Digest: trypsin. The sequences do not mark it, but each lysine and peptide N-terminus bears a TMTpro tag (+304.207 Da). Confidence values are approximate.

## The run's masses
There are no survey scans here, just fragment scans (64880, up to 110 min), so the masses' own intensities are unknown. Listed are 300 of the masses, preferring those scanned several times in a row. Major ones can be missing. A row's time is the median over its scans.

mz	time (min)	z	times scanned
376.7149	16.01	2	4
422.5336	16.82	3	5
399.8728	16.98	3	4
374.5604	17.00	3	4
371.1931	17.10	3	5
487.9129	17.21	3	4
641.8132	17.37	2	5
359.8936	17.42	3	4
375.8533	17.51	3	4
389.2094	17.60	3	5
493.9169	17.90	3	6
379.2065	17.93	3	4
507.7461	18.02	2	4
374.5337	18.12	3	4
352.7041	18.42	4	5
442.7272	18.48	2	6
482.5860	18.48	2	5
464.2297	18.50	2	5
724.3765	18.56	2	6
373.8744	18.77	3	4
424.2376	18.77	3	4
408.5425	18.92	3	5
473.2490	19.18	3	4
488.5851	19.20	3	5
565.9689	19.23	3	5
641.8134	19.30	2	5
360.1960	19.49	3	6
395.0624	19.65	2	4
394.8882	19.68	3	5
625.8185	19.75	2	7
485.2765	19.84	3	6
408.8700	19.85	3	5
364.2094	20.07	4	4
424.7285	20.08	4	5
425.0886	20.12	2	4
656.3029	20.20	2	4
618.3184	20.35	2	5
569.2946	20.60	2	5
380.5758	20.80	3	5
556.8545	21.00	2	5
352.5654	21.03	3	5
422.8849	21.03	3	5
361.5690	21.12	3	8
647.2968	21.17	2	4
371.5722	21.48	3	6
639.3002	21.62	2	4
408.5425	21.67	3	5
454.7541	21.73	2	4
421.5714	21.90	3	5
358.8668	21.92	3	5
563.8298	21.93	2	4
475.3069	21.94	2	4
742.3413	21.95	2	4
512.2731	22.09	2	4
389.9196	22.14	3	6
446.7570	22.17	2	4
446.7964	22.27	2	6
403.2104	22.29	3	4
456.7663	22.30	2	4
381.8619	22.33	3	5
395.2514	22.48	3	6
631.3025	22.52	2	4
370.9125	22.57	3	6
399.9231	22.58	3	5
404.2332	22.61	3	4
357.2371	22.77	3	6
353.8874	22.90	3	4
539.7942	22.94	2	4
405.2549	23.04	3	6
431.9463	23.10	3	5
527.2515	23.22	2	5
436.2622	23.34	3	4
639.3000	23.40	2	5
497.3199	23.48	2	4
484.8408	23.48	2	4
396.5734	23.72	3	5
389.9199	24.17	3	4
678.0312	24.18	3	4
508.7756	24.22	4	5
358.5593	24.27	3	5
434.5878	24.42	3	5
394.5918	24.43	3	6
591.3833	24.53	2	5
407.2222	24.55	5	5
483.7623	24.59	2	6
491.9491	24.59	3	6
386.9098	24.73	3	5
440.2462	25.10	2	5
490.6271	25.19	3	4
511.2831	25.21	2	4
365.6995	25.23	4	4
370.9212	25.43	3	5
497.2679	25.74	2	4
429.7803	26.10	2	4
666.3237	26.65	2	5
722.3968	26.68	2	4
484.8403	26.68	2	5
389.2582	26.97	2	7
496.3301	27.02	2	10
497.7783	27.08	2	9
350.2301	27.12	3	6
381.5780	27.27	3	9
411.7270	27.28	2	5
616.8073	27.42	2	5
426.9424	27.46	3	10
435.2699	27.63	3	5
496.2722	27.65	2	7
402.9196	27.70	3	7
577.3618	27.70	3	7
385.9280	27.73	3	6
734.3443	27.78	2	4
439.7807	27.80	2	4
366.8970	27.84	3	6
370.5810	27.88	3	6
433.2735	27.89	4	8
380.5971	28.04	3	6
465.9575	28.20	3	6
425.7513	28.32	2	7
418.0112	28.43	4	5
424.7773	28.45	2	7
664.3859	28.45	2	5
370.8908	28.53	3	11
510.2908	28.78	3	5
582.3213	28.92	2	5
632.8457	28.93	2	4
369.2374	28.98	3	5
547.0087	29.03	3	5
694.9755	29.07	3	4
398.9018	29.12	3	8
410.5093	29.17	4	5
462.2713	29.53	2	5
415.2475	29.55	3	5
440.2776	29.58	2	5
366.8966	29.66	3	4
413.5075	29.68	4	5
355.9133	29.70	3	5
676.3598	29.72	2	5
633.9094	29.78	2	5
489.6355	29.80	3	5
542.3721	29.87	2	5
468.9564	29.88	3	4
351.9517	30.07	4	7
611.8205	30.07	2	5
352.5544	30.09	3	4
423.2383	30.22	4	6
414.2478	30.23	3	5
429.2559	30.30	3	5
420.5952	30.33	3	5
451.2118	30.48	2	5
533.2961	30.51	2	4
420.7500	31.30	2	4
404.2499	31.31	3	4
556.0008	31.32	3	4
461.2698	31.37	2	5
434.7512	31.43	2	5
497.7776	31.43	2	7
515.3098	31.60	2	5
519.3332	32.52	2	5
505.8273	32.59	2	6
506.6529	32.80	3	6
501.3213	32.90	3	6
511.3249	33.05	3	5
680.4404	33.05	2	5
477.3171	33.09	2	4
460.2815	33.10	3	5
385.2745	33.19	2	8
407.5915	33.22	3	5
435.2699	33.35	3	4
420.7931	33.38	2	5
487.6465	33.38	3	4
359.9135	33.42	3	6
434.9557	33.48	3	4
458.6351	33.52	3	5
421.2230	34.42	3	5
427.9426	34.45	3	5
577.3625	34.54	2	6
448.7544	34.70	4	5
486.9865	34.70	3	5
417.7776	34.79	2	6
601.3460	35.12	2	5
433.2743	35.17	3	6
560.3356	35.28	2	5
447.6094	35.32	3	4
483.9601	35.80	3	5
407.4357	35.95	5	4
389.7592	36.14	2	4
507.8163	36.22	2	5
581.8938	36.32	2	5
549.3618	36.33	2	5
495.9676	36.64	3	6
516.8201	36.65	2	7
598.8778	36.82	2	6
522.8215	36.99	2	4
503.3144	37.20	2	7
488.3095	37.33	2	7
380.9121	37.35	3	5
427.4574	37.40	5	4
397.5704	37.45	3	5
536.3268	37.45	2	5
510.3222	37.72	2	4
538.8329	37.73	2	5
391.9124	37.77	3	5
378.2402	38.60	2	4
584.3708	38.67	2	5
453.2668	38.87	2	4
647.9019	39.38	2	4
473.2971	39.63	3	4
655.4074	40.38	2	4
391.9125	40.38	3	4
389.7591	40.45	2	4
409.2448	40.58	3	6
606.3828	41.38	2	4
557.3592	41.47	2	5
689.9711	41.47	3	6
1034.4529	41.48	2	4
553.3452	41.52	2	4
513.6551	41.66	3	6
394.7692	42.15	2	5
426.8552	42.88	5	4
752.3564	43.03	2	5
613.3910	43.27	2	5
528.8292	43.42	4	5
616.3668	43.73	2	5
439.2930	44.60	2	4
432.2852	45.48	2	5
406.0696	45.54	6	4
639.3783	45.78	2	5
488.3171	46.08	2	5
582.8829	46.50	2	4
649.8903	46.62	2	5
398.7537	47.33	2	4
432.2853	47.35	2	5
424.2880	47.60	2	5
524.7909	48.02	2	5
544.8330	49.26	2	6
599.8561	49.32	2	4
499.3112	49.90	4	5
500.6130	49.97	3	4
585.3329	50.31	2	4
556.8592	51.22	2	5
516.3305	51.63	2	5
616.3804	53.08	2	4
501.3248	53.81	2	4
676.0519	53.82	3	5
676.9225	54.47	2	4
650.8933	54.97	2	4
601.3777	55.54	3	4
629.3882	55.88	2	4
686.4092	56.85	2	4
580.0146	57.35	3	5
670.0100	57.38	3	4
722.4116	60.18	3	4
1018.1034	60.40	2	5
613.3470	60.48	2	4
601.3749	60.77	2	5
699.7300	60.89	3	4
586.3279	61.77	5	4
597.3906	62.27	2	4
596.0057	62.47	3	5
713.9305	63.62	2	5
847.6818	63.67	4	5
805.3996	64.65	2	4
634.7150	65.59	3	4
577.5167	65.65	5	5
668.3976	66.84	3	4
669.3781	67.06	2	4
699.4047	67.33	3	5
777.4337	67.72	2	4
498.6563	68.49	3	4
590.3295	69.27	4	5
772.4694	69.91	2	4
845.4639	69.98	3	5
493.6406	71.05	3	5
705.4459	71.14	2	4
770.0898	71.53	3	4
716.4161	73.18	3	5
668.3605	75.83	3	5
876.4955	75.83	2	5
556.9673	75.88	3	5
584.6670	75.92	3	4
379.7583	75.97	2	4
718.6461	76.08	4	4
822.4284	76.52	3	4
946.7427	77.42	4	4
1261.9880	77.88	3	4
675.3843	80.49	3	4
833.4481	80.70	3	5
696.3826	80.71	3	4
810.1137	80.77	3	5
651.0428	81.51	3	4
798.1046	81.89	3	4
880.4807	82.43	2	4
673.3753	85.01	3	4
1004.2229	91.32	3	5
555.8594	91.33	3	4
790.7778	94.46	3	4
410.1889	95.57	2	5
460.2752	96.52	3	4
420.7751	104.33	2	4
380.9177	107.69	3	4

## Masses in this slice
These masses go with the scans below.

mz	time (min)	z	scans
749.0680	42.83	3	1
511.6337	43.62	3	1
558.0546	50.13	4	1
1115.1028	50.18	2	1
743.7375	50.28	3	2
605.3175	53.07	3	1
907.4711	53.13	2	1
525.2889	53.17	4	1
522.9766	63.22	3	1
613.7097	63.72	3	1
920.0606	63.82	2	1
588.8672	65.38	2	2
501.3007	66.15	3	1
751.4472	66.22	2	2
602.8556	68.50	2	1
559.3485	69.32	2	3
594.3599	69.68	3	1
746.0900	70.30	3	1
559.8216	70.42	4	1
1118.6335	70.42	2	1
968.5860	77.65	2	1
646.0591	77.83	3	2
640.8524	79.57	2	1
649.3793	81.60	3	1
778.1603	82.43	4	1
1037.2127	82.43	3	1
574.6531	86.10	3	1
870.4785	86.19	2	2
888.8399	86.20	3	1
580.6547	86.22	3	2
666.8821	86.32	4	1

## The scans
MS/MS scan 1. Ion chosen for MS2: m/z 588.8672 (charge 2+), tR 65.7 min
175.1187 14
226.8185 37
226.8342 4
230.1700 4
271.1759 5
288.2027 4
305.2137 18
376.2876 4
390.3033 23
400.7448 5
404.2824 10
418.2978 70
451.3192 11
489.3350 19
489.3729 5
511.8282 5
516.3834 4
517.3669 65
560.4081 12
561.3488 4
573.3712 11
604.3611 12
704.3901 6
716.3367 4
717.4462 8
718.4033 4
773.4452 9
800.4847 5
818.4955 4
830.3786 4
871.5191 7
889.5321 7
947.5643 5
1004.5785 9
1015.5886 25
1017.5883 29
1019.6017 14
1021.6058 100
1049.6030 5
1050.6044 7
Peak annotations: 175.1187 (y1+); 288.2027 (y2+); 573.3712 (y5+); 773.4452 (y7+); 404.2824 (b1+); 604.3611 (b3+); 717.4462 (b4+); 818.4955 (b5+); 889.5321 (b6+); 271.1759 (y2-NH3+); 800.4847 (b5-H2O+); 871.5191 (b6-H2O+); 376.2876 (a1+); 305.2137 (cleaved tag)
Hits: {"VAELTALR": "high"}

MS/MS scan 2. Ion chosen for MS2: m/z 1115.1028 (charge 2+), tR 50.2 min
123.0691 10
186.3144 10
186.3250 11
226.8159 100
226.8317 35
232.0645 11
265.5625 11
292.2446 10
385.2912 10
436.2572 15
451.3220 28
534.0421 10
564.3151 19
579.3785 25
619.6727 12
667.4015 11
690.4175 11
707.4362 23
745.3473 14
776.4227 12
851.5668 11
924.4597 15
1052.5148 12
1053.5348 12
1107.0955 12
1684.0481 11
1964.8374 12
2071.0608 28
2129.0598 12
Peak annotations: 451.3220 (y1+); 579.3785 (y2+); 707.4362 (y3+); 436.2572 (b1+); 564.3151 (b2+); 924.4597 (b5+); 1052.5148 (b6+); 690.4175 (y3-NH3+)
Hits: {"MQTQMQTQQIQQK": "high"}

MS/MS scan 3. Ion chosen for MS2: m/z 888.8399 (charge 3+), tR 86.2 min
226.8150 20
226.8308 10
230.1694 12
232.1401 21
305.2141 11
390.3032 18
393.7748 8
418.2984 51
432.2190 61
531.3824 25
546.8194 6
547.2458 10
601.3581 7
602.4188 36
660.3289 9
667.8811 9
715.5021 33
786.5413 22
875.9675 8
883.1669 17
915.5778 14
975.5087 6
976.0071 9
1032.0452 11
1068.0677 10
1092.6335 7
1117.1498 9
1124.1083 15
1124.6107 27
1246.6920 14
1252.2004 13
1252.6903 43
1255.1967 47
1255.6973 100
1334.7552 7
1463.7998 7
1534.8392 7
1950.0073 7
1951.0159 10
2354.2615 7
Peak annotations: 232.1401 (y2+); 432.2190 (y4+); 547.2458 (y5+); 660.3289 (y6+); 1092.6335 (y7+); 546.8194 (y7++); 1334.7552 (y9+); 667.8811 (y9++); 1463.7998 (y10+); 1534.8392 (y11+); 1950.0073 (y15+); 975.5087 (y15++); 1032.0452 (y16++); 1124.1083 (y18++); 418.2984 (b1+); 531.3824 (b2+); 602.4188 (b3+); 715.5021 (b4+); 786.5413 (b5+); 915.5778 (b6+); 1117.1498 (b15++); 390.3032 (a1+); 883.1669 (p-NH3+++); 305.2141 (cleaved tag); 976.0071 (y15++ 13C); 1124.6107 (y18++ 13C); 1951.0159 (y15+ 13C)
Hits: {"ILALAETNAELEKLDAEGR": "high"}

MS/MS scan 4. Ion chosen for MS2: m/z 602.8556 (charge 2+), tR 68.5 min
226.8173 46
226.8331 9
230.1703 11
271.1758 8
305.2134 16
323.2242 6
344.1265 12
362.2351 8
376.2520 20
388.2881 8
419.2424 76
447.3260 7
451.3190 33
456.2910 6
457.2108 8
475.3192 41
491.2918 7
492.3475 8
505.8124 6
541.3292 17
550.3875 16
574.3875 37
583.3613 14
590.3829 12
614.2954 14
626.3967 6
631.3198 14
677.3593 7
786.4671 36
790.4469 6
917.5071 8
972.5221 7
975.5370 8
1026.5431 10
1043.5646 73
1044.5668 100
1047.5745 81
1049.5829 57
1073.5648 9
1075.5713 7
Peak annotations: 419.2424 (y3+); 631.3198 (y5+); 362.2351 (b1+); 475.3192 (b2+); 574.3875 (b3+); 786.4671 (b5+); 917.5071 (b6+); 271.1758 (y2-NH3+); 614.2954 (y5-NH3+); 447.3260 (a2+); 344.1265 (internal PDM); 457.2108 (internal PDMI); 305.2134 (cleaved tag)
Hits: {"GIVPDMIR": "high"}

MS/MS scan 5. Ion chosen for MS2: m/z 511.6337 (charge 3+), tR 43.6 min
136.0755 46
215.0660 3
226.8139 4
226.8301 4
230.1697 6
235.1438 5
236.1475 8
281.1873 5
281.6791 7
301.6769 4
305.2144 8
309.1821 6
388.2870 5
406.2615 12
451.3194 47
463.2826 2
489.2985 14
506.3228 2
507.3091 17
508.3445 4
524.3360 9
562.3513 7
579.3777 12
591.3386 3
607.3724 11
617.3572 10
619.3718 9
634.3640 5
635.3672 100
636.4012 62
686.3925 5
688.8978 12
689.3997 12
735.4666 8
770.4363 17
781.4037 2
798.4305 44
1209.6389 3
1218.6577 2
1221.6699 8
Peak annotations: 451.3194 (y1+); 579.3777 (y2+); 636.4012 (y3+); 735.4666 (y4+); 406.2615 (b1+); 507.3091 (b2+); 635.3672 (b3+); 798.4305 (b4+); 562.3513 (y2-NH3+); 281.6791 (y2-NH3++); 619.3718 (y3-NH3+); 489.2985 (b2-H2O+); 617.3572 (b3-H2O+); 781.4037 (b4-NH3+); 607.3724 (a3+); 770.4363 (a4+); 136.0755 (immonium Y); 305.2144 (cleaved tag)
Hits: {"TTQYVGQK": "high"}

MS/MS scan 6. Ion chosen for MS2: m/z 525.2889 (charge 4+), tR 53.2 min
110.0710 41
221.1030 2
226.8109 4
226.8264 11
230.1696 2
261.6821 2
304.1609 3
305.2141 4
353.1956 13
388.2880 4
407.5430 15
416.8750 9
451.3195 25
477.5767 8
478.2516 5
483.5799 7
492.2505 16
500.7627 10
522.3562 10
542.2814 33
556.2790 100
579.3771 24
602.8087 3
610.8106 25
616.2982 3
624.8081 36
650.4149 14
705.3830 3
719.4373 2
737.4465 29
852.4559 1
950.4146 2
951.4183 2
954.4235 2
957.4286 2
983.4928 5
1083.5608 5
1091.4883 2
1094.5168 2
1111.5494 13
Peak annotations: 451.3195 (y1+); 522.3562 (y2+); 261.6821 (y2++); 579.3771 (y3+); 650.4149 (y4+); 737.4465 (y5+); 705.3830 (b3+); 353.1956 (b3++); 852.4559 (b4+); 983.4928 (b5+); 492.2505 (b5++); 1111.5494 (b6+); 556.2790 (b6++); 624.8081 (b7++); 416.8750 (b7+++); 483.5799 (b9+++); 719.4373 (y5-H2O+); 1094.5168 (b6-NH3+); 616.2982 (b7-NH3++); 1083.5608 (a6+); 110.0710 (immonium H); 305.2141 (cleaved tag)
Hits: {"REDFMQHISAGAK": "high"}

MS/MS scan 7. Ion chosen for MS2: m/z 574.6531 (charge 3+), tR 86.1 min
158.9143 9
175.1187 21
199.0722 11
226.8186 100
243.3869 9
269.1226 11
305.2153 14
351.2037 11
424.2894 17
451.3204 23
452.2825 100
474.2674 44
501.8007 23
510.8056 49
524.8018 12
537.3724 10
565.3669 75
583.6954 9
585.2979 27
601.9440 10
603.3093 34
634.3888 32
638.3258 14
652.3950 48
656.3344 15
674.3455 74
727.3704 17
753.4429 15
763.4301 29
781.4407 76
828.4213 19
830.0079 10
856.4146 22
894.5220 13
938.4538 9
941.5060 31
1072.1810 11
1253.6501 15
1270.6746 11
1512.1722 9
Peak annotations: none
Hits: unassigned

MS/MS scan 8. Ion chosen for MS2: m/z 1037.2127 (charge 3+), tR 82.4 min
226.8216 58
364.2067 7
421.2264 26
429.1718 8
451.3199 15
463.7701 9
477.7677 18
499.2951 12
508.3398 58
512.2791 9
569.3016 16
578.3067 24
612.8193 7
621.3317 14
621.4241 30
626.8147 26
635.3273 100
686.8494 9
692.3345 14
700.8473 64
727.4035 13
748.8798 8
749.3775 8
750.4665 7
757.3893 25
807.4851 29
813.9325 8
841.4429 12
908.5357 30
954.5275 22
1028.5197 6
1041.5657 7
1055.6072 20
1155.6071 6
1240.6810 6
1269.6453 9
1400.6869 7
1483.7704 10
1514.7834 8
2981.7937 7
Peak annotations: 451.3199 (y1+); 508.3398 (y2+); 621.4241 (y3+); 750.4665 (y4+); 807.4851 (y5+); 908.5357 (y6+); 1055.6072 (y7+); 1240.6810 (y9+); 1483.7704 (y12+); 499.2951 (b2+); 727.4035 (b4+); 364.2067 (b4++); 841.4429 (b5+); 421.2264 (b5++); 954.5275 (b6+); 477.7677 (b6++); 1041.5657 (b7+); 1155.6071 (b8+); 578.3067 (b8++); 1269.6453 (b9+); 635.3273 (b9++); 1400.6869 (b10+); 700.8473 (b10++); 757.3893 (b11++); 813.9325 (b12++); 512.2791 (b7-H2O++); 569.3016 (b8-H2O++); 626.8147 (b9-NH3++); 692.3345 (b10-NH3++); 748.8798 (b11-NH3++); 749.3775 (b11-NH3++ 13C)
Hits: {"GHLDNISNNMLLGADNAFTGEIGK": "high"}

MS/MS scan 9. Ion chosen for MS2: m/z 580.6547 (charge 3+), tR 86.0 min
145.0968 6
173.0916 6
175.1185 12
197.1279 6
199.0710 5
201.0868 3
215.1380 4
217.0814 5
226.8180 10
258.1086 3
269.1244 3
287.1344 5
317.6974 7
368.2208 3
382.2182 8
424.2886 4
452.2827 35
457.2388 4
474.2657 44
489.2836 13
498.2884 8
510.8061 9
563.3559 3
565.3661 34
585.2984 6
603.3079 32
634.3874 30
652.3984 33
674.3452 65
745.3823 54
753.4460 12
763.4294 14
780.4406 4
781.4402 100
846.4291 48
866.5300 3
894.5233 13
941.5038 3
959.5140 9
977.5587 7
Peak annotations: 175.1185 (y1+); 474.2657 (y4+); 603.3079 (y5+); 674.3452 (y6+); 745.3823 (y7+); 846.4291 (y8+); 959.5140 (y9+); 452.2827 (b1+); 565.3661 (b2+); 652.3984 (b3+); 781.4402 (b4+); 894.5233 (b5+); 287.1344 (y2-NH3+); 457.2388 (y4-NH3+); 585.2984 (y5-H2O+); 941.5038 (y9-H2O+); 634.3874 (b3-H2O+); 763.4294 (b4-H2O+); 977.5587 (b6-H2O+); 424.2886 (a1+); 753.4460 (a4+); 866.5300 (a5+); 145.0968 (internal TA-CO); 173.0916 (internal TA); 197.1279 (internal LT-H2O); 199.0710 (internal SE-H2O); 201.0868 (internal AE); 215.1380 (internal LT); 217.0814 (internal SE); 258.1086 (internal AEG)
Hits: {"FLSELTAAEGLER": "high"}

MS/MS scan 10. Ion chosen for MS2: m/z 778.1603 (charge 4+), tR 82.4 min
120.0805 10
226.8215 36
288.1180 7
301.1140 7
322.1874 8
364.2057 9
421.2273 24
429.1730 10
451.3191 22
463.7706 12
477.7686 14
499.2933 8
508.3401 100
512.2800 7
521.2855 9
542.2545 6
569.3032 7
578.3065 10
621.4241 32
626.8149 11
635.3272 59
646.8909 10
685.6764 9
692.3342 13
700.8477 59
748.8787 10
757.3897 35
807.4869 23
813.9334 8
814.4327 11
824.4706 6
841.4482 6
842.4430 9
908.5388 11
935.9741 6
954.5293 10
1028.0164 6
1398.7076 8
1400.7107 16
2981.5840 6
The same neutral mass as scan 8, in a different charge state and at about the same time. Shared peaks include scan 8's b10++, b11++, b12++, y1+, y2+, y3+, y5+ and y6+.
Peak annotations: 451.3191 (y1+); 508.3401 (y2+); 621.4241 (y3+); 807.4869 (y5+); 908.5388 (y6+); 499.2933 (b2+); 364.2057 (b4++); 841.4482 (b5+); 421.2273 (b5++); 954.5293 (b6+); 477.7686 (b6++); 521.2855 (b7++); 578.3065 (b8++); 635.3272 (b9++); 700.8477 (b10++); 757.3897 (b11++); 813.9334 (b12++); 842.4430 (b13++); 1028.0164 (b17++); 512.2800 (b7-H2O++); 569.3032 (b8-H2O++); 626.8149 (b9-NH3++); 692.3342 (b10-NH3++); 748.8787 (b11-NH3++); 288.1180 (internal TGE); 301.1140 (internal ADN); 120.0805 (immonium F); 814.4327 (b12++ 13C)
Hits: {"GHLDNISNNMLLGADNAFTGEIGK": "high"}

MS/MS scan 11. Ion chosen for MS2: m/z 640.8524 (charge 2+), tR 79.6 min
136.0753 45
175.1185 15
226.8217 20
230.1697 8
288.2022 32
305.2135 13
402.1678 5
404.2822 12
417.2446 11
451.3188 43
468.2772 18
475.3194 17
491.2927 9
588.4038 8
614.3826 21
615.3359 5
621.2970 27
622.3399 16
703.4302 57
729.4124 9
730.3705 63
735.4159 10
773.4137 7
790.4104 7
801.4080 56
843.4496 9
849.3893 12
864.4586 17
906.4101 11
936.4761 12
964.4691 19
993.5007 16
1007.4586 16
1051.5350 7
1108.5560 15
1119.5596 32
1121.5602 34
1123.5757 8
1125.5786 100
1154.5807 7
Peak annotations: 175.1185 (y1+); 288.2022 (y2+); 417.2446 (y3+); 790.4104 (y6+); 491.2927 (b1+); 735.4159 (b3+); 864.4586 (b4+); 993.5007 (b5+); 305.2135 (cleaved tag)
Hits: {"WMIEELR": "high"}

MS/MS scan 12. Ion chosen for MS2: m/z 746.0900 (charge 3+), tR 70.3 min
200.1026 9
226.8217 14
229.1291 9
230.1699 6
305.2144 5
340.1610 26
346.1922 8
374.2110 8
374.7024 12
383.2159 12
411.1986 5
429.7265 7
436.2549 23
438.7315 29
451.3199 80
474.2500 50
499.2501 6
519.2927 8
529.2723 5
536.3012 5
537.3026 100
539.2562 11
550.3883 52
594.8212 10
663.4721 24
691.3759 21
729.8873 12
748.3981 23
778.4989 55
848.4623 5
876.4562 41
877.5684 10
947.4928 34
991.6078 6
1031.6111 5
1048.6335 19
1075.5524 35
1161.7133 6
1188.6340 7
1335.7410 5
Peak annotations: 451.3199 (y1+); 550.3883 (y2+); 663.4721 (y3+); 778.4989 (y4+); 877.5684 (y5+); 991.6078 (y6+); 1048.6335 (y7+); 1161.7133 (y8+); 436.2549 (b1+); 537.3026 (b2+); 691.3759 (b4+); 748.3981 (b5+); 876.4562 (b6+); 947.4928 (b7+); 1075.5524 (b8+); 1188.6340 (b9+); 1031.6111 (y7-NH3+); 519.2927 (b2-H2O+); 848.4623 (a6+); 200.1026 (internal QA); 340.1610 (internal PGGQ); 411.1986 (internal PGGQA); 539.2562 (internal PGGQAQ); 305.2144 (cleaved tag)
Hits: {"MTPGGQAQIGNVDLVK": "high"}

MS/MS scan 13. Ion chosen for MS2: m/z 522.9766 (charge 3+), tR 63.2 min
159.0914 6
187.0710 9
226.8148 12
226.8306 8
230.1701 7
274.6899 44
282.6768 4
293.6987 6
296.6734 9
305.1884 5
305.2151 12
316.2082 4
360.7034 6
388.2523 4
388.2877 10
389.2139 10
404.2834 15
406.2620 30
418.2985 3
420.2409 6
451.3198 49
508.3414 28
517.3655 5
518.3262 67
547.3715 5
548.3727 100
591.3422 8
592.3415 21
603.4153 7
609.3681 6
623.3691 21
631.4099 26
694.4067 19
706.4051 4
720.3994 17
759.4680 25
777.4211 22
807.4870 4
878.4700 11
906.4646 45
Peak annotations: 451.3198 (y1+); 548.3727 (y2+); 274.6899 (y2++); 406.2620 (b1+); 592.3415 (b2+); 720.3994 (b3+); 777.4211 (b4+); 906.4646 (b5+); 878.4700 (a5+); 187.0710 (internal GE); 159.0914 (immonium W); 305.2151 (cleaved tag)
Hits: {"TWQGELPK": "high"}

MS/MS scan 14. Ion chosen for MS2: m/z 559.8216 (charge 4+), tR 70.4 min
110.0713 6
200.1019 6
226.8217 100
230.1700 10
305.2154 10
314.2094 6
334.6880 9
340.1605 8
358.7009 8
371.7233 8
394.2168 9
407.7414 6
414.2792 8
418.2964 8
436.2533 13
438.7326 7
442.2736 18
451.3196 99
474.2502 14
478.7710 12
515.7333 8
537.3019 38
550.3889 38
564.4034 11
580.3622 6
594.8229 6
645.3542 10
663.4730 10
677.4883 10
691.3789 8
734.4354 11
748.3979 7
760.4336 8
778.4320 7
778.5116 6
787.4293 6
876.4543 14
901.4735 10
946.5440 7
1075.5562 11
The same neutral mass as scan 12, in a different charge state and at about the same time. The peaks in common include that scan's b2+, b4+, b5+, b6+, b8+, y1+, y2+ and y3+.
Peak annotations: 451.3196 (y1+); 550.3889 (y2+); 663.4730 (y3+); 436.2533 (b1+); 537.3019 (b2+); 691.3789 (b4+); 748.3979 (b5+); 876.4543 (b6+); 1075.5562 (b8+); 200.1019 (internal QA); 340.1605 (internal PGGQ); 305.2154 (cleaved tag)
Hits: {"MTPGGQAQIGNVDLVK": "high"}

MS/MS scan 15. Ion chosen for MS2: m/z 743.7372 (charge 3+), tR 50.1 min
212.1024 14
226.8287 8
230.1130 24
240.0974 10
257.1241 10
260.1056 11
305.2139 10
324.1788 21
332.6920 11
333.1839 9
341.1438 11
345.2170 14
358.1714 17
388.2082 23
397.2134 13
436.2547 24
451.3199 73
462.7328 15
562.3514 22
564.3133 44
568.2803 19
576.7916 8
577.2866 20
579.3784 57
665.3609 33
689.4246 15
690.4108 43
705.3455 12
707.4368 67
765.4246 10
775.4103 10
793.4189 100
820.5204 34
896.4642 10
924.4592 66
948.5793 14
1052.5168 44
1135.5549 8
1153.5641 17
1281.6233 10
The same neutral mass as scan 2, at another charge and at about the same time. Shared peaks include that scan's b1+, b2+, b5+, b6+, y1+, y2+ and y3+.
Peak annotations: 451.3199 (y1+); 579.3784 (y2+); 707.4368 (y3+); 820.5204 (y4+); 948.5793 (y5+); 436.2547 (b1+); 564.3133 (b2+); 665.3609 (b3+); 793.4189 (b4+); 924.4592 (b5+); 1052.5168 (b6+); 1153.5641 (b7+); 1281.6233 (b8+); 562.3514 (y2-NH3+); 689.4246 (y3-H2O+); 690.4108 (y3-NH3+); 775.4103 (b4-H2O+); 1135.5549 (b7-H2O+); 765.4246 (a4+); 896.4642 (a5+); 212.1024 (internal QT-H2O); 230.1130 (internal QT); 257.1241 (internal QQ); 260.1056 (internal QM); 358.1714 (internal QTQ); 305.2139 (cleaved tag)
Hits: {"MQTQMQTQQIQQK": "high"}

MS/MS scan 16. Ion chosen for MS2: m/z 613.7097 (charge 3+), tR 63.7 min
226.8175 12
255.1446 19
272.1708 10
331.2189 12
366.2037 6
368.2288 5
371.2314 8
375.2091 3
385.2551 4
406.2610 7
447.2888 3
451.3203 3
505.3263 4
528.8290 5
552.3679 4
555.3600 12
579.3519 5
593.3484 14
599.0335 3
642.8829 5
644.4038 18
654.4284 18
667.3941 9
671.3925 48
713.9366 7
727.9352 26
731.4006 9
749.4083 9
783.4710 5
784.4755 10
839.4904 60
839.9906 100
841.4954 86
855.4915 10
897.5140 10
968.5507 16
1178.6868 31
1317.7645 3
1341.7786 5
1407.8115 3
Peak annotations: 272.1708 (y2+); 385.2551 (y3+); 555.3600 (y5+); 654.4284 (y6+); 783.4710 (y7+); 897.5140 (y8+); 968.5507 (y9+); 1178.6868 (y11+); 406.2610 (b1+); 505.3263 (b2+); 331.2189 (b3++); 528.8290 (b7++); 593.3484 (b8++); 642.8829 (b9++); 1341.7786 (b10+); 671.3925 (b10++); 727.9352 (b11++); 784.4755 (b12++); 255.1446 (y2-NH3+); 368.2288 (y3-NH3+); 1317.7645 (y12-NH3+); 644.4038 (b3-NH3+); 371.2314 (b4-NH3++)
Hits: {"TVRPIANEVGILPR": "low", "TVRPIANEVGLLPR": "low"}

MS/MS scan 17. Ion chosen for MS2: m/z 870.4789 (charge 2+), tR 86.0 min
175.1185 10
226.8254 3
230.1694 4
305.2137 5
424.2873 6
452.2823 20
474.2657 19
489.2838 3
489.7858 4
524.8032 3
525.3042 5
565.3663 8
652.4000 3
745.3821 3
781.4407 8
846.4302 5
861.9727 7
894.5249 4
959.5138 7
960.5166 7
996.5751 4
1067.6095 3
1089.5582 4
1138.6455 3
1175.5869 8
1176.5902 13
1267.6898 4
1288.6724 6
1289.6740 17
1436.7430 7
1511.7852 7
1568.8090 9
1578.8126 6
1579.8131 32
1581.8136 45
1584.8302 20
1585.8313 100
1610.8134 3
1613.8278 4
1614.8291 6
The same neutral mass as scan 9, at another charge and at about the same time. Shared peaks include that scan's b3+, b4+, b5+, y1+, y4+, y7+, y8+ and y9+.
Peak annotations: 175.1185 (y1+); 474.2657 (y4+); 745.3821 (y7+); 846.4302 (y8+); 959.5138 (y9+); 1175.5869 (y11+); 1288.6724 (y12+); 452.2823 (b1+); 565.3663 (b2+); 652.4000 (b3+); 781.4407 (b4+); 894.5249 (b5+); 424.2873 (a1+); 305.2137 (cleaved tag); 960.5166 (y9+ 13C)
Hits: {"FLSELTAAEGLER": "high"}

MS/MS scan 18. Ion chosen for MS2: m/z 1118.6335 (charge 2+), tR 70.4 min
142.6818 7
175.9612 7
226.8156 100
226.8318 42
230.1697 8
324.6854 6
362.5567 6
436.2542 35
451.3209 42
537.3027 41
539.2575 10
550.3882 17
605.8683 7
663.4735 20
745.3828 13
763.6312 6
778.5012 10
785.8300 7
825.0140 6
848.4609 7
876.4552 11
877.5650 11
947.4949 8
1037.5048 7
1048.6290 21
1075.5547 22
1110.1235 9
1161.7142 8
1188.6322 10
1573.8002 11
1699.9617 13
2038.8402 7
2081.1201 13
The same neutral mass as scan 12, in a different charge state and at about the same time. The peaks in common include that scan's b9+, y1+, y2+, y3+, y4+, y5+, y7+ and y8+.
Peak annotations: 451.3209 (y1+); 550.3882 (y2+); 663.4735 (y3+); 778.5012 (y4+); 877.5650 (y5+); 1048.6290 (y7+); 1161.7142 (y8+); 1699.9617 (y14+); 436.2542 (b1+); 537.3027 (b2+); 876.4552 (b6+); 947.4949 (b7+); 1075.5547 (b8+); 1188.6322 (b9+); 1573.8002 (b13+); 848.4609 (a6+); 1110.1235 (p-NH3++); 539.2575 (internal PGGQAQ)
Hits: {"MTPGGQAQIGNVDLVK": "high"}

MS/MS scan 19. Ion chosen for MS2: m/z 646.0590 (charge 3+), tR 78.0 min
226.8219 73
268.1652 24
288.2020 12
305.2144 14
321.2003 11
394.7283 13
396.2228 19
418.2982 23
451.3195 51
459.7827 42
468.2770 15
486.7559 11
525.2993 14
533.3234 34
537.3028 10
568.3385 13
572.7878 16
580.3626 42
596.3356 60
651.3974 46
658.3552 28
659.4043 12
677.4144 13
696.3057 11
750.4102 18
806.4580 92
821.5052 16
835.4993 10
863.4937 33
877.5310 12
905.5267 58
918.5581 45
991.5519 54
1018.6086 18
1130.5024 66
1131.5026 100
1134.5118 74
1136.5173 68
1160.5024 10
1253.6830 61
Peak annotations: 451.3195 (y1+); 580.3626 (y2+); 651.3974 (y3+); 821.5052 (y5+); 918.5581 (y6+); 459.7827 (y6++); 418.2982 (b1+); 677.4144 (b4+); 806.4580 (b5+); 905.5267 (b6+); 1018.6086 (b7+); 659.4043 (b4-H2O+); 877.5310 (a6+); 268.1652 (internal IPG); 305.2144 (cleaved tag)
Hits: {"IGTTEVIPGLAEK": "high"}

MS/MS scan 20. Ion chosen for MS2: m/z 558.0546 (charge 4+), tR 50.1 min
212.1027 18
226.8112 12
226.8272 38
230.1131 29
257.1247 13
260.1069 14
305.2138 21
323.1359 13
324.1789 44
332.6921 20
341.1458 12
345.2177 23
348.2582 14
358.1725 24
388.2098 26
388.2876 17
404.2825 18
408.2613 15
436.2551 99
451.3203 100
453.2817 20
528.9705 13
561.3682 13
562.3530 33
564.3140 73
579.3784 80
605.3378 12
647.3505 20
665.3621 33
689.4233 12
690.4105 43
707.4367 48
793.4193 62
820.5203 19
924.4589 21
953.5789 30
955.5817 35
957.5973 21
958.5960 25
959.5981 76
The same neutral mass as scan 15, in a different charge state and at about the same time. Shared peaks include scan 15's b2+, b3+, b4+, b5+, y1+, y2+, y3+ and y4+.
Peak annotations: 451.3203 (y1+); 579.3784 (y2+); 707.4367 (y3+); 820.5203 (y4+); 436.2551 (b1+); 564.3140 (b2+); 665.3621 (b3+); 793.4193 (b4+); 924.4589 (b5+); 561.3682 (y2-H2O+); 562.3530 (y2-NH3+); 689.4233 (y3-H2O+); 690.4105 (y3-NH3+); 647.3505 (b3-H2O+); 408.2613 (a1+); 212.1027 (internal QT-H2O); 230.1131 (internal QT); 257.1247 (internal QQ); 260.1069 (internal QM); 358.1725 (internal QTQ); 305.2138 (cleaved tag)
Hits: {"MQTQMQTQQIQQK": "high"}

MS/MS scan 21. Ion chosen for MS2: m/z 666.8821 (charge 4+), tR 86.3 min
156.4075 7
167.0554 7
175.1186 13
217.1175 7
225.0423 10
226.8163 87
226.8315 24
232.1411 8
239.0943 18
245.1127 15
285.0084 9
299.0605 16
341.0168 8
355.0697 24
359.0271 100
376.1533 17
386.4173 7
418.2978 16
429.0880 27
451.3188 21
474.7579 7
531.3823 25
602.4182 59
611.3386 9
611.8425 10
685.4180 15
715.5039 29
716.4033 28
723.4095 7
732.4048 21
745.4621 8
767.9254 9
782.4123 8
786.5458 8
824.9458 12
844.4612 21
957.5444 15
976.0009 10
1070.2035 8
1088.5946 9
Same neutral mass as scan 3, in a different charge state and at about the same time. The peaks in common include that scan's b1+, b2+, b3+, b4+, b5+ and y2+.
Peak annotations: 175.1186 (y1+); 232.1411 (y2+); 611.3386 (y8++); 732.4048 (y10++); 767.9254 (y11++); 824.9458 (y12++); 418.2978 (b1+); 531.3823 (b2+); 602.4182 (b3+); 715.5039 (b4+); 786.5458 (b5+); 611.8425 (y8++ 13C)
Hits: {"ILALAETNAELEKLDAEGR": "high"}

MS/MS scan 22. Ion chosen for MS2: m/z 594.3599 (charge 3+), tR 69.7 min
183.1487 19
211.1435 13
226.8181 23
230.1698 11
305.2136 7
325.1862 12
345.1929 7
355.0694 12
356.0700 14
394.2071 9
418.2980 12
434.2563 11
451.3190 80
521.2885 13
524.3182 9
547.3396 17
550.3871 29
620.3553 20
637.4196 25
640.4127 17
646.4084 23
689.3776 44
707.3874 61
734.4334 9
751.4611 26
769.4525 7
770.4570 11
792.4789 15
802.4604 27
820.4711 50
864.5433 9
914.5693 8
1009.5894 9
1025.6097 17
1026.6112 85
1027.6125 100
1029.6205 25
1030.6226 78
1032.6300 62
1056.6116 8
Peak annotations: 451.3190 (y1+); 550.3871 (y2+); 637.4196 (y3+); 751.4611 (y4+); 864.5433 (y5+); 434.2563 (b1+); 521.2885 (b2+); 620.3553 (b3+); 707.3874 (b4+); 820.4711 (b5+); 734.4334 (y4-NH3+); 689.3776 (b4-H2O+); 802.4604 (b5-H2O+); 792.4789 (a5+); 183.1487 (internal LP-CO); 211.1435 (internal LP); 325.1862 (internal PLN); 305.2136 (cleaved tag)
Hits: {"ESVSLPLNSVK": "high"}

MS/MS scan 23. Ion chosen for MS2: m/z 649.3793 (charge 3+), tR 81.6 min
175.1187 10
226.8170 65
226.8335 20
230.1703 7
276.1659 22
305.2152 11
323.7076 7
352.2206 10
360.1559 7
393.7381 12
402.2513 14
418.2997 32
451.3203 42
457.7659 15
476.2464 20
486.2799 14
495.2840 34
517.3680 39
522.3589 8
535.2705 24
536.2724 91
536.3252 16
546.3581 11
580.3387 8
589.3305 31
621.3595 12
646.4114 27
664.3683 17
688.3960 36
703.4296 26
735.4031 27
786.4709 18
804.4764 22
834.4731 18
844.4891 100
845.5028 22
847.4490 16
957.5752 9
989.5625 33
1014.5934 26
Peak annotations: 175.1187 (y1+); 276.1659 (y2+); 476.2464 (y4+); 589.3305 (y5+); 688.3960 (y6+); 844.4891 (y8+); 957.5752 (y9+); 1014.5934 (y10+); 418.2997 (b1+); 517.3680 (b2+); 646.4114 (b3+); 703.4296 (b4+); 804.4764 (b5+); 989.5625 (b7+); 786.4709 (b5-H2O+); 305.2152 (cleaved tag)
Hits: {"LVEGTQGIGVVLAETR": "high"}

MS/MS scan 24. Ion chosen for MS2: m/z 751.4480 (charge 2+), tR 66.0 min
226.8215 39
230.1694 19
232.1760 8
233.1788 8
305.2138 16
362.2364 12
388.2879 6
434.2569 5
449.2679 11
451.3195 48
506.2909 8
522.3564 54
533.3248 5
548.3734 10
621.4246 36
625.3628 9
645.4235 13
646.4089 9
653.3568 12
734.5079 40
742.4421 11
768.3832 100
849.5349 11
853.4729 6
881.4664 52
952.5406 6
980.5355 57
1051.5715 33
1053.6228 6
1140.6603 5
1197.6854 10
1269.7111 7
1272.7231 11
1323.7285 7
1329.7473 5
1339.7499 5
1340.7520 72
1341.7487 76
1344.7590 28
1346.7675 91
Peak annotations: 451.3195 (y1+); 522.3564 (y2+); 621.4246 (y3+); 734.5079 (y4+); 849.5349 (y5+); 1053.6228 (y7+); 1140.6603 (y8+); 362.2364 (b1+); 449.2679 (b2+); 506.2909 (b3+); 653.3568 (b4+); 768.3832 (b5+); 881.4664 (b6+); 980.5355 (b7+); 1051.5715 (b8+); 625.3628 (a4+); 853.4729 (a6+); 952.5406 (a7+); 742.4421 (p-H2O++); 305.2138 (cleaved tag)
Hits: {"GSGFDIVAK": "high"}

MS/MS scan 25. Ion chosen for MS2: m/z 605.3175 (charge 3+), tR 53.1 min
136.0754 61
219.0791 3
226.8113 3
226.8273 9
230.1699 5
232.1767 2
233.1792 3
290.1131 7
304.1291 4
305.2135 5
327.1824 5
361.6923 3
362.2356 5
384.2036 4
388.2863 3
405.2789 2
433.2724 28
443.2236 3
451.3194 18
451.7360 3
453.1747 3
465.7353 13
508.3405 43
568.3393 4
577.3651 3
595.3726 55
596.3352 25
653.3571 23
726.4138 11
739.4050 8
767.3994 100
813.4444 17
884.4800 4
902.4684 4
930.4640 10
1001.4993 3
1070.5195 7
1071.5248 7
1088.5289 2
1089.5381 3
Peak annotations: 451.3194 (y1+); 508.3405 (y2+); 595.3726 (y3+); 726.4138 (y4+); 813.4444 (y5+); 884.4800 (y6+); 362.2356 (b1+); 433.2724 (b2+); 596.3352 (b3+); 653.3571 (b4+); 767.3994 (b5+); 930.4640 (b6+); 1001.4993 (b7+); 1088.5289 (b8+); 577.3651 (y3-H2O+); 1070.5195 (b8-H2O+); 405.2789 (a2+); 568.3393 (a3+); 739.4050 (a5+); 902.4684 (a6+); 219.0791 (internal SM); 136.0754 (immonium Y); 305.2135 (cleaved tag); 1071.5248 (b8-H2O+ 13C); 1089.5381 (b8+ 13C)
Hits: {"GAYGNYASMSGK": "high"}

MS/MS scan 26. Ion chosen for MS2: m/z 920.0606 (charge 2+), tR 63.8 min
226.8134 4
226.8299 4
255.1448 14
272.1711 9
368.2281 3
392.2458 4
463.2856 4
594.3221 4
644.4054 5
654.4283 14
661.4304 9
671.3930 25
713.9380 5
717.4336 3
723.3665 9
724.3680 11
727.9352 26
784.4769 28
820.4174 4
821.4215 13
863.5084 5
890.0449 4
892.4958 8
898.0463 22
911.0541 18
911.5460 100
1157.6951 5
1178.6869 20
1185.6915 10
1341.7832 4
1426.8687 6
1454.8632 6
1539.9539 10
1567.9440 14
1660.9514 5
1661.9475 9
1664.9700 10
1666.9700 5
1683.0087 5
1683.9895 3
Peak annotations: 272.1711 (y2+); 654.4283 (y6+); 1178.6869 (y11+); 717.4336 (y13++); 661.4304 (b3+); 1185.6915 (b8+); 1341.7832 (b10+); 671.3930 (b10++); 1454.8632 (b11+); 727.9352 (b11++); 1567.9440 (b12+); 784.4769 (b12++); 255.1448 (y2-NH3+); 368.2281 (y3-NH3+); 644.4054 (b3-NH3+); 1157.6951 (a8+); 1426.8687 (a11+); 1539.9539 (a12+); 911.0541 (p-H2O++); 911.5460 (p-NH3++)
Hits: {"TVRPIANEVGILPR": "low", "TVRPIANEVGLLPR": "low"}

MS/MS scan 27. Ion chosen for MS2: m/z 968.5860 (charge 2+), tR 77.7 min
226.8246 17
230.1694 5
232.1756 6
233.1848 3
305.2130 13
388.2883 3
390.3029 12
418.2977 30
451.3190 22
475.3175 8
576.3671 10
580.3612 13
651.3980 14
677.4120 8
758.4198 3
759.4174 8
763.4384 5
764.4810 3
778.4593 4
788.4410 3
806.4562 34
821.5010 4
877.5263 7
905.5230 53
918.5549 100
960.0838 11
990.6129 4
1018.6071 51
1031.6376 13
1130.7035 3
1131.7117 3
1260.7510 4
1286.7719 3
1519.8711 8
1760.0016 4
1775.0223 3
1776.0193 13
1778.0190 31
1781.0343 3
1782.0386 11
The same neutral mass as scan 19, in a different charge state and at about the same time. Recurring here: that scan's b5+, b6+, b7+, y1+, y2+, y3+, y5+ and y6+.
Peak annotations: 451.3190 (y1+); 580.3612 (y2+); 651.3980 (y3+); 764.4810 (y4+); 821.5010 (y5+); 918.5549 (y6+); 1031.6376 (y7+); 1130.7035 (y8+); 418.2977 (b1+); 475.3175 (b2+); 576.3671 (b3+); 677.4120 (b4+); 806.4562 (b5+); 905.5230 (b6+); 1018.6071 (b7+); 788.4410 (b5-H2O+); 390.3029 (a1+); 778.4593 (a5+); 877.5263 (a6+); 990.6129 (a7+); 305.2130 (cleaved tag); 1131.7117 (y8+ 13C)
Hits: {"IGTTEVIPGLAEK": "high"}

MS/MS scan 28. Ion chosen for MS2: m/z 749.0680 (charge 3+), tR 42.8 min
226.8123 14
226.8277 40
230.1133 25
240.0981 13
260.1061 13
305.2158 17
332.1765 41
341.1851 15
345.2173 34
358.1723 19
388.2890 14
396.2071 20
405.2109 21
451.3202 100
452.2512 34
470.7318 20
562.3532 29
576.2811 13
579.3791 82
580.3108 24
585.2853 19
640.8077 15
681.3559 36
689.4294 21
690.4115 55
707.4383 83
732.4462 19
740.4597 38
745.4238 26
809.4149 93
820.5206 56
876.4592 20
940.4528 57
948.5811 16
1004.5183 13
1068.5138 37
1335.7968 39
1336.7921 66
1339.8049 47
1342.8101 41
Relative to scan 2, the neutral mass is about 15.99 Da heavier. Recurring here: scan 2's y1+, y2+ and y3+. Moved by the same mass: scan 2's b1+ to 452.2512, b2+ to 580.3108, b5+ to 940.4528, b6+ to 1068.5138.
Peak annotations: 451.3202 (y1+); 579.3791 (y2+); 707.4383 (y3+); 820.5206 (y4+); 948.5811 (y5+); 452.2512 (b1+); 580.3108 (b2+); 681.3559 (b3+); 809.4149 (b4+); 940.4528 (b5+); 1068.5138 (b6+); 562.3532 (y2-NH3+); 689.4294 (y3-H2O+); 690.4115 (y3-NH3+); 876.4592 (b5-CH4SO+); 1004.5183 (b6-CH4SO+); 230.1133 (internal QT); 260.1061 (internal QM); 358.1723 (internal QTQ); 305.2158 (cleaved tag)
Hits: {"M[Oxidation]QTQMQTQQIQQK": "high"}

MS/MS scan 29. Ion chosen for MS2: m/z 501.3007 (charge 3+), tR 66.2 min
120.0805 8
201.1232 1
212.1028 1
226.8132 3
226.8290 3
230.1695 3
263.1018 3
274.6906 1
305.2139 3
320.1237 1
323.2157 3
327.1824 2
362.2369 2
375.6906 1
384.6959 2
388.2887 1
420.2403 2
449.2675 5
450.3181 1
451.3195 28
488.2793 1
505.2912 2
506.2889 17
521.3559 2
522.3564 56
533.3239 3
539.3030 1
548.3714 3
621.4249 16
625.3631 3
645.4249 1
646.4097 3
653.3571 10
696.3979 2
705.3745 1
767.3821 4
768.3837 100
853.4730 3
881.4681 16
Same neutral mass as scan 24, at another charge and at about the same time. Recurring here: that scan's b2+, b3+, b4+, b5+, b6+, y1+, y2+ and y3+.
Peak annotations: 451.3195 (y1+); 522.3564 (y2+); 621.4249 (y3+); 362.2369 (b1+); 449.2675 (b2+); 506.2889 (b3+); 653.3571 (b4+); 768.3837 (b5+); 881.4681 (b6+); 488.2793 (b3-H2O+); 625.3631 (a4+); 853.4730 (a6+); 263.1018 (internal FD); 320.1237 (internal GFD); 120.0805 (immonium F); 305.2139 (cleaved tag)
Hits: {"GSGFDIVAK": "high"}

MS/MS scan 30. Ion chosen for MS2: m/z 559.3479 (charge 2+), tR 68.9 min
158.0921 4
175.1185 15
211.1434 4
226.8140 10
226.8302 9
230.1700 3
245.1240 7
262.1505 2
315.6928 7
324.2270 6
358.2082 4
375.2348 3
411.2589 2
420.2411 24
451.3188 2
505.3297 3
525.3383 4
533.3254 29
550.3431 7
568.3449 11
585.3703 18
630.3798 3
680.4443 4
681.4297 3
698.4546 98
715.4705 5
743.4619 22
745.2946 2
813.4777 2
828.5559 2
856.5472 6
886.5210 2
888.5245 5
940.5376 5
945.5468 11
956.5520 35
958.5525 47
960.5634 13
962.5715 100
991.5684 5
Peak annotations: 175.1185 (y1+); 262.1505 (y2+); 375.2348 (y3+); 585.3703 (y5+); 698.4546 (y6+); 420.2411 (b1+); 533.3254 (b2+); 630.3798 (b3+); 743.4619 (b4+); 856.5472 (b5+); 158.0921 (y1-NH3+); 245.1240 (y2-NH3+); 358.2082 (y3-NH3+); 568.3449 (y5-NH3+); 680.4443 (y6-H2O+); 681.4297 (y6-NH3+); 505.3297 (a2+); 715.4705 (a4+); 828.5559 (a5+); 550.3431 (p-H2O++); 211.1434 (internal IP); 324.2270 (internal IPL); 411.2589 (internal PLLS)
Hits: {"DIPLLSR": "fairly high"}

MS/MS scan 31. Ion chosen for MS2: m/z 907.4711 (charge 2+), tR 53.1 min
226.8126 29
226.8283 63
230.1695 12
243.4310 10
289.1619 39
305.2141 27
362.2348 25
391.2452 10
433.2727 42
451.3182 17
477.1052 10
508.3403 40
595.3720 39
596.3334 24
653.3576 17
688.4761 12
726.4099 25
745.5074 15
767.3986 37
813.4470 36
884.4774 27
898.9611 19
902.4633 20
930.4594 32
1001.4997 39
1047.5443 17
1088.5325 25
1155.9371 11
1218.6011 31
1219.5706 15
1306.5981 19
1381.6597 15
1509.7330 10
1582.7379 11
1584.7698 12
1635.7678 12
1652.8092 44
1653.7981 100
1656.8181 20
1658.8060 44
Same neutral mass as scan 25, at another charge and at about the same time. Recurring here: that scan's b7+, b8+, y1+, y2+, y3+, y4+, y5+ and y6+.
Peak annotations: 451.3182 (y1+); 508.3403 (y2+); 595.3720 (y3+); 726.4099 (y4+); 813.4470 (y5+); 884.4774 (y6+); 1047.5443 (y7+); 1218.6011 (y9+); 1381.6597 (y10+); 362.2348 (b1+); 433.2727 (b2+); 596.3334 (b3+); 653.3576 (b4+); 767.3986 (b5+); 930.4594 (b6+); 1001.4997 (b7+); 1088.5325 (b8+); 1219.5706 (b9+); 1306.5981 (b10+); 902.4633 (a6+); 898.9611 (p-NH3++); 305.2141 (cleaved tag)
Hits: {"GAYGNYASMSGK": "high"}

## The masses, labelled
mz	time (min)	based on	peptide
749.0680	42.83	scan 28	M[Oxidation]QTQMQTQQIQQK
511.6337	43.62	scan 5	TTQYVGQK
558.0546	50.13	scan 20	MQTQMQTQQIQQK
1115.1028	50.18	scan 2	MQTQMQTQQIQQK
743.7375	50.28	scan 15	MQTQMQTQQIQQK
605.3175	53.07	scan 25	GAYGNYASMSGK
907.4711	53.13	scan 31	GAYGNYASMSGK
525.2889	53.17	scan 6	REDFMQHISAGAK
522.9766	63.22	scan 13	TWQGELPK
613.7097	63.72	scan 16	TVRPIANEVGILPR (I or L uncertain)
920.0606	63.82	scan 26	TVRPIANEVGILPR (I or L uncertain)
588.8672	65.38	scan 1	VAELTALR
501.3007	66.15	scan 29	GSGFDIVAK
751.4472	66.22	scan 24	GSGFDIVAK
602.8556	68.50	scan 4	GIVPDMIR
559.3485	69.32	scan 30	DIPLLSR
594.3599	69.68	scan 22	ESVSLPLNSVK
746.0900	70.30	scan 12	MTPGGQAQIGNVDLVK
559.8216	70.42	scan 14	MTPGGQAQIGNVDLVK
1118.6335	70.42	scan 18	MTPGGQAQIGNVDLVK
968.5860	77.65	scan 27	IGTTEVIPGLAEK
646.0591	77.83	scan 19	IGTTEVIPGLAEK
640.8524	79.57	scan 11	WMIEELR
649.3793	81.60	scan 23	LVEGTQGIGVVLAETR
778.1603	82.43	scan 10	GHLDNISNNMLLGADNAFTGEIGK
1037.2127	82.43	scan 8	GHLDNISNNMLLGADNAFTGEIGK
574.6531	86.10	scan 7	unknown
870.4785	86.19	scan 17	FLSELTAAEGLER
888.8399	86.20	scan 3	ILALAETNAELEKLDAEGR
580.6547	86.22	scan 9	FLSELTAAEGLER
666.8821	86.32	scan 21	ILALAETNAELEKLDAEGR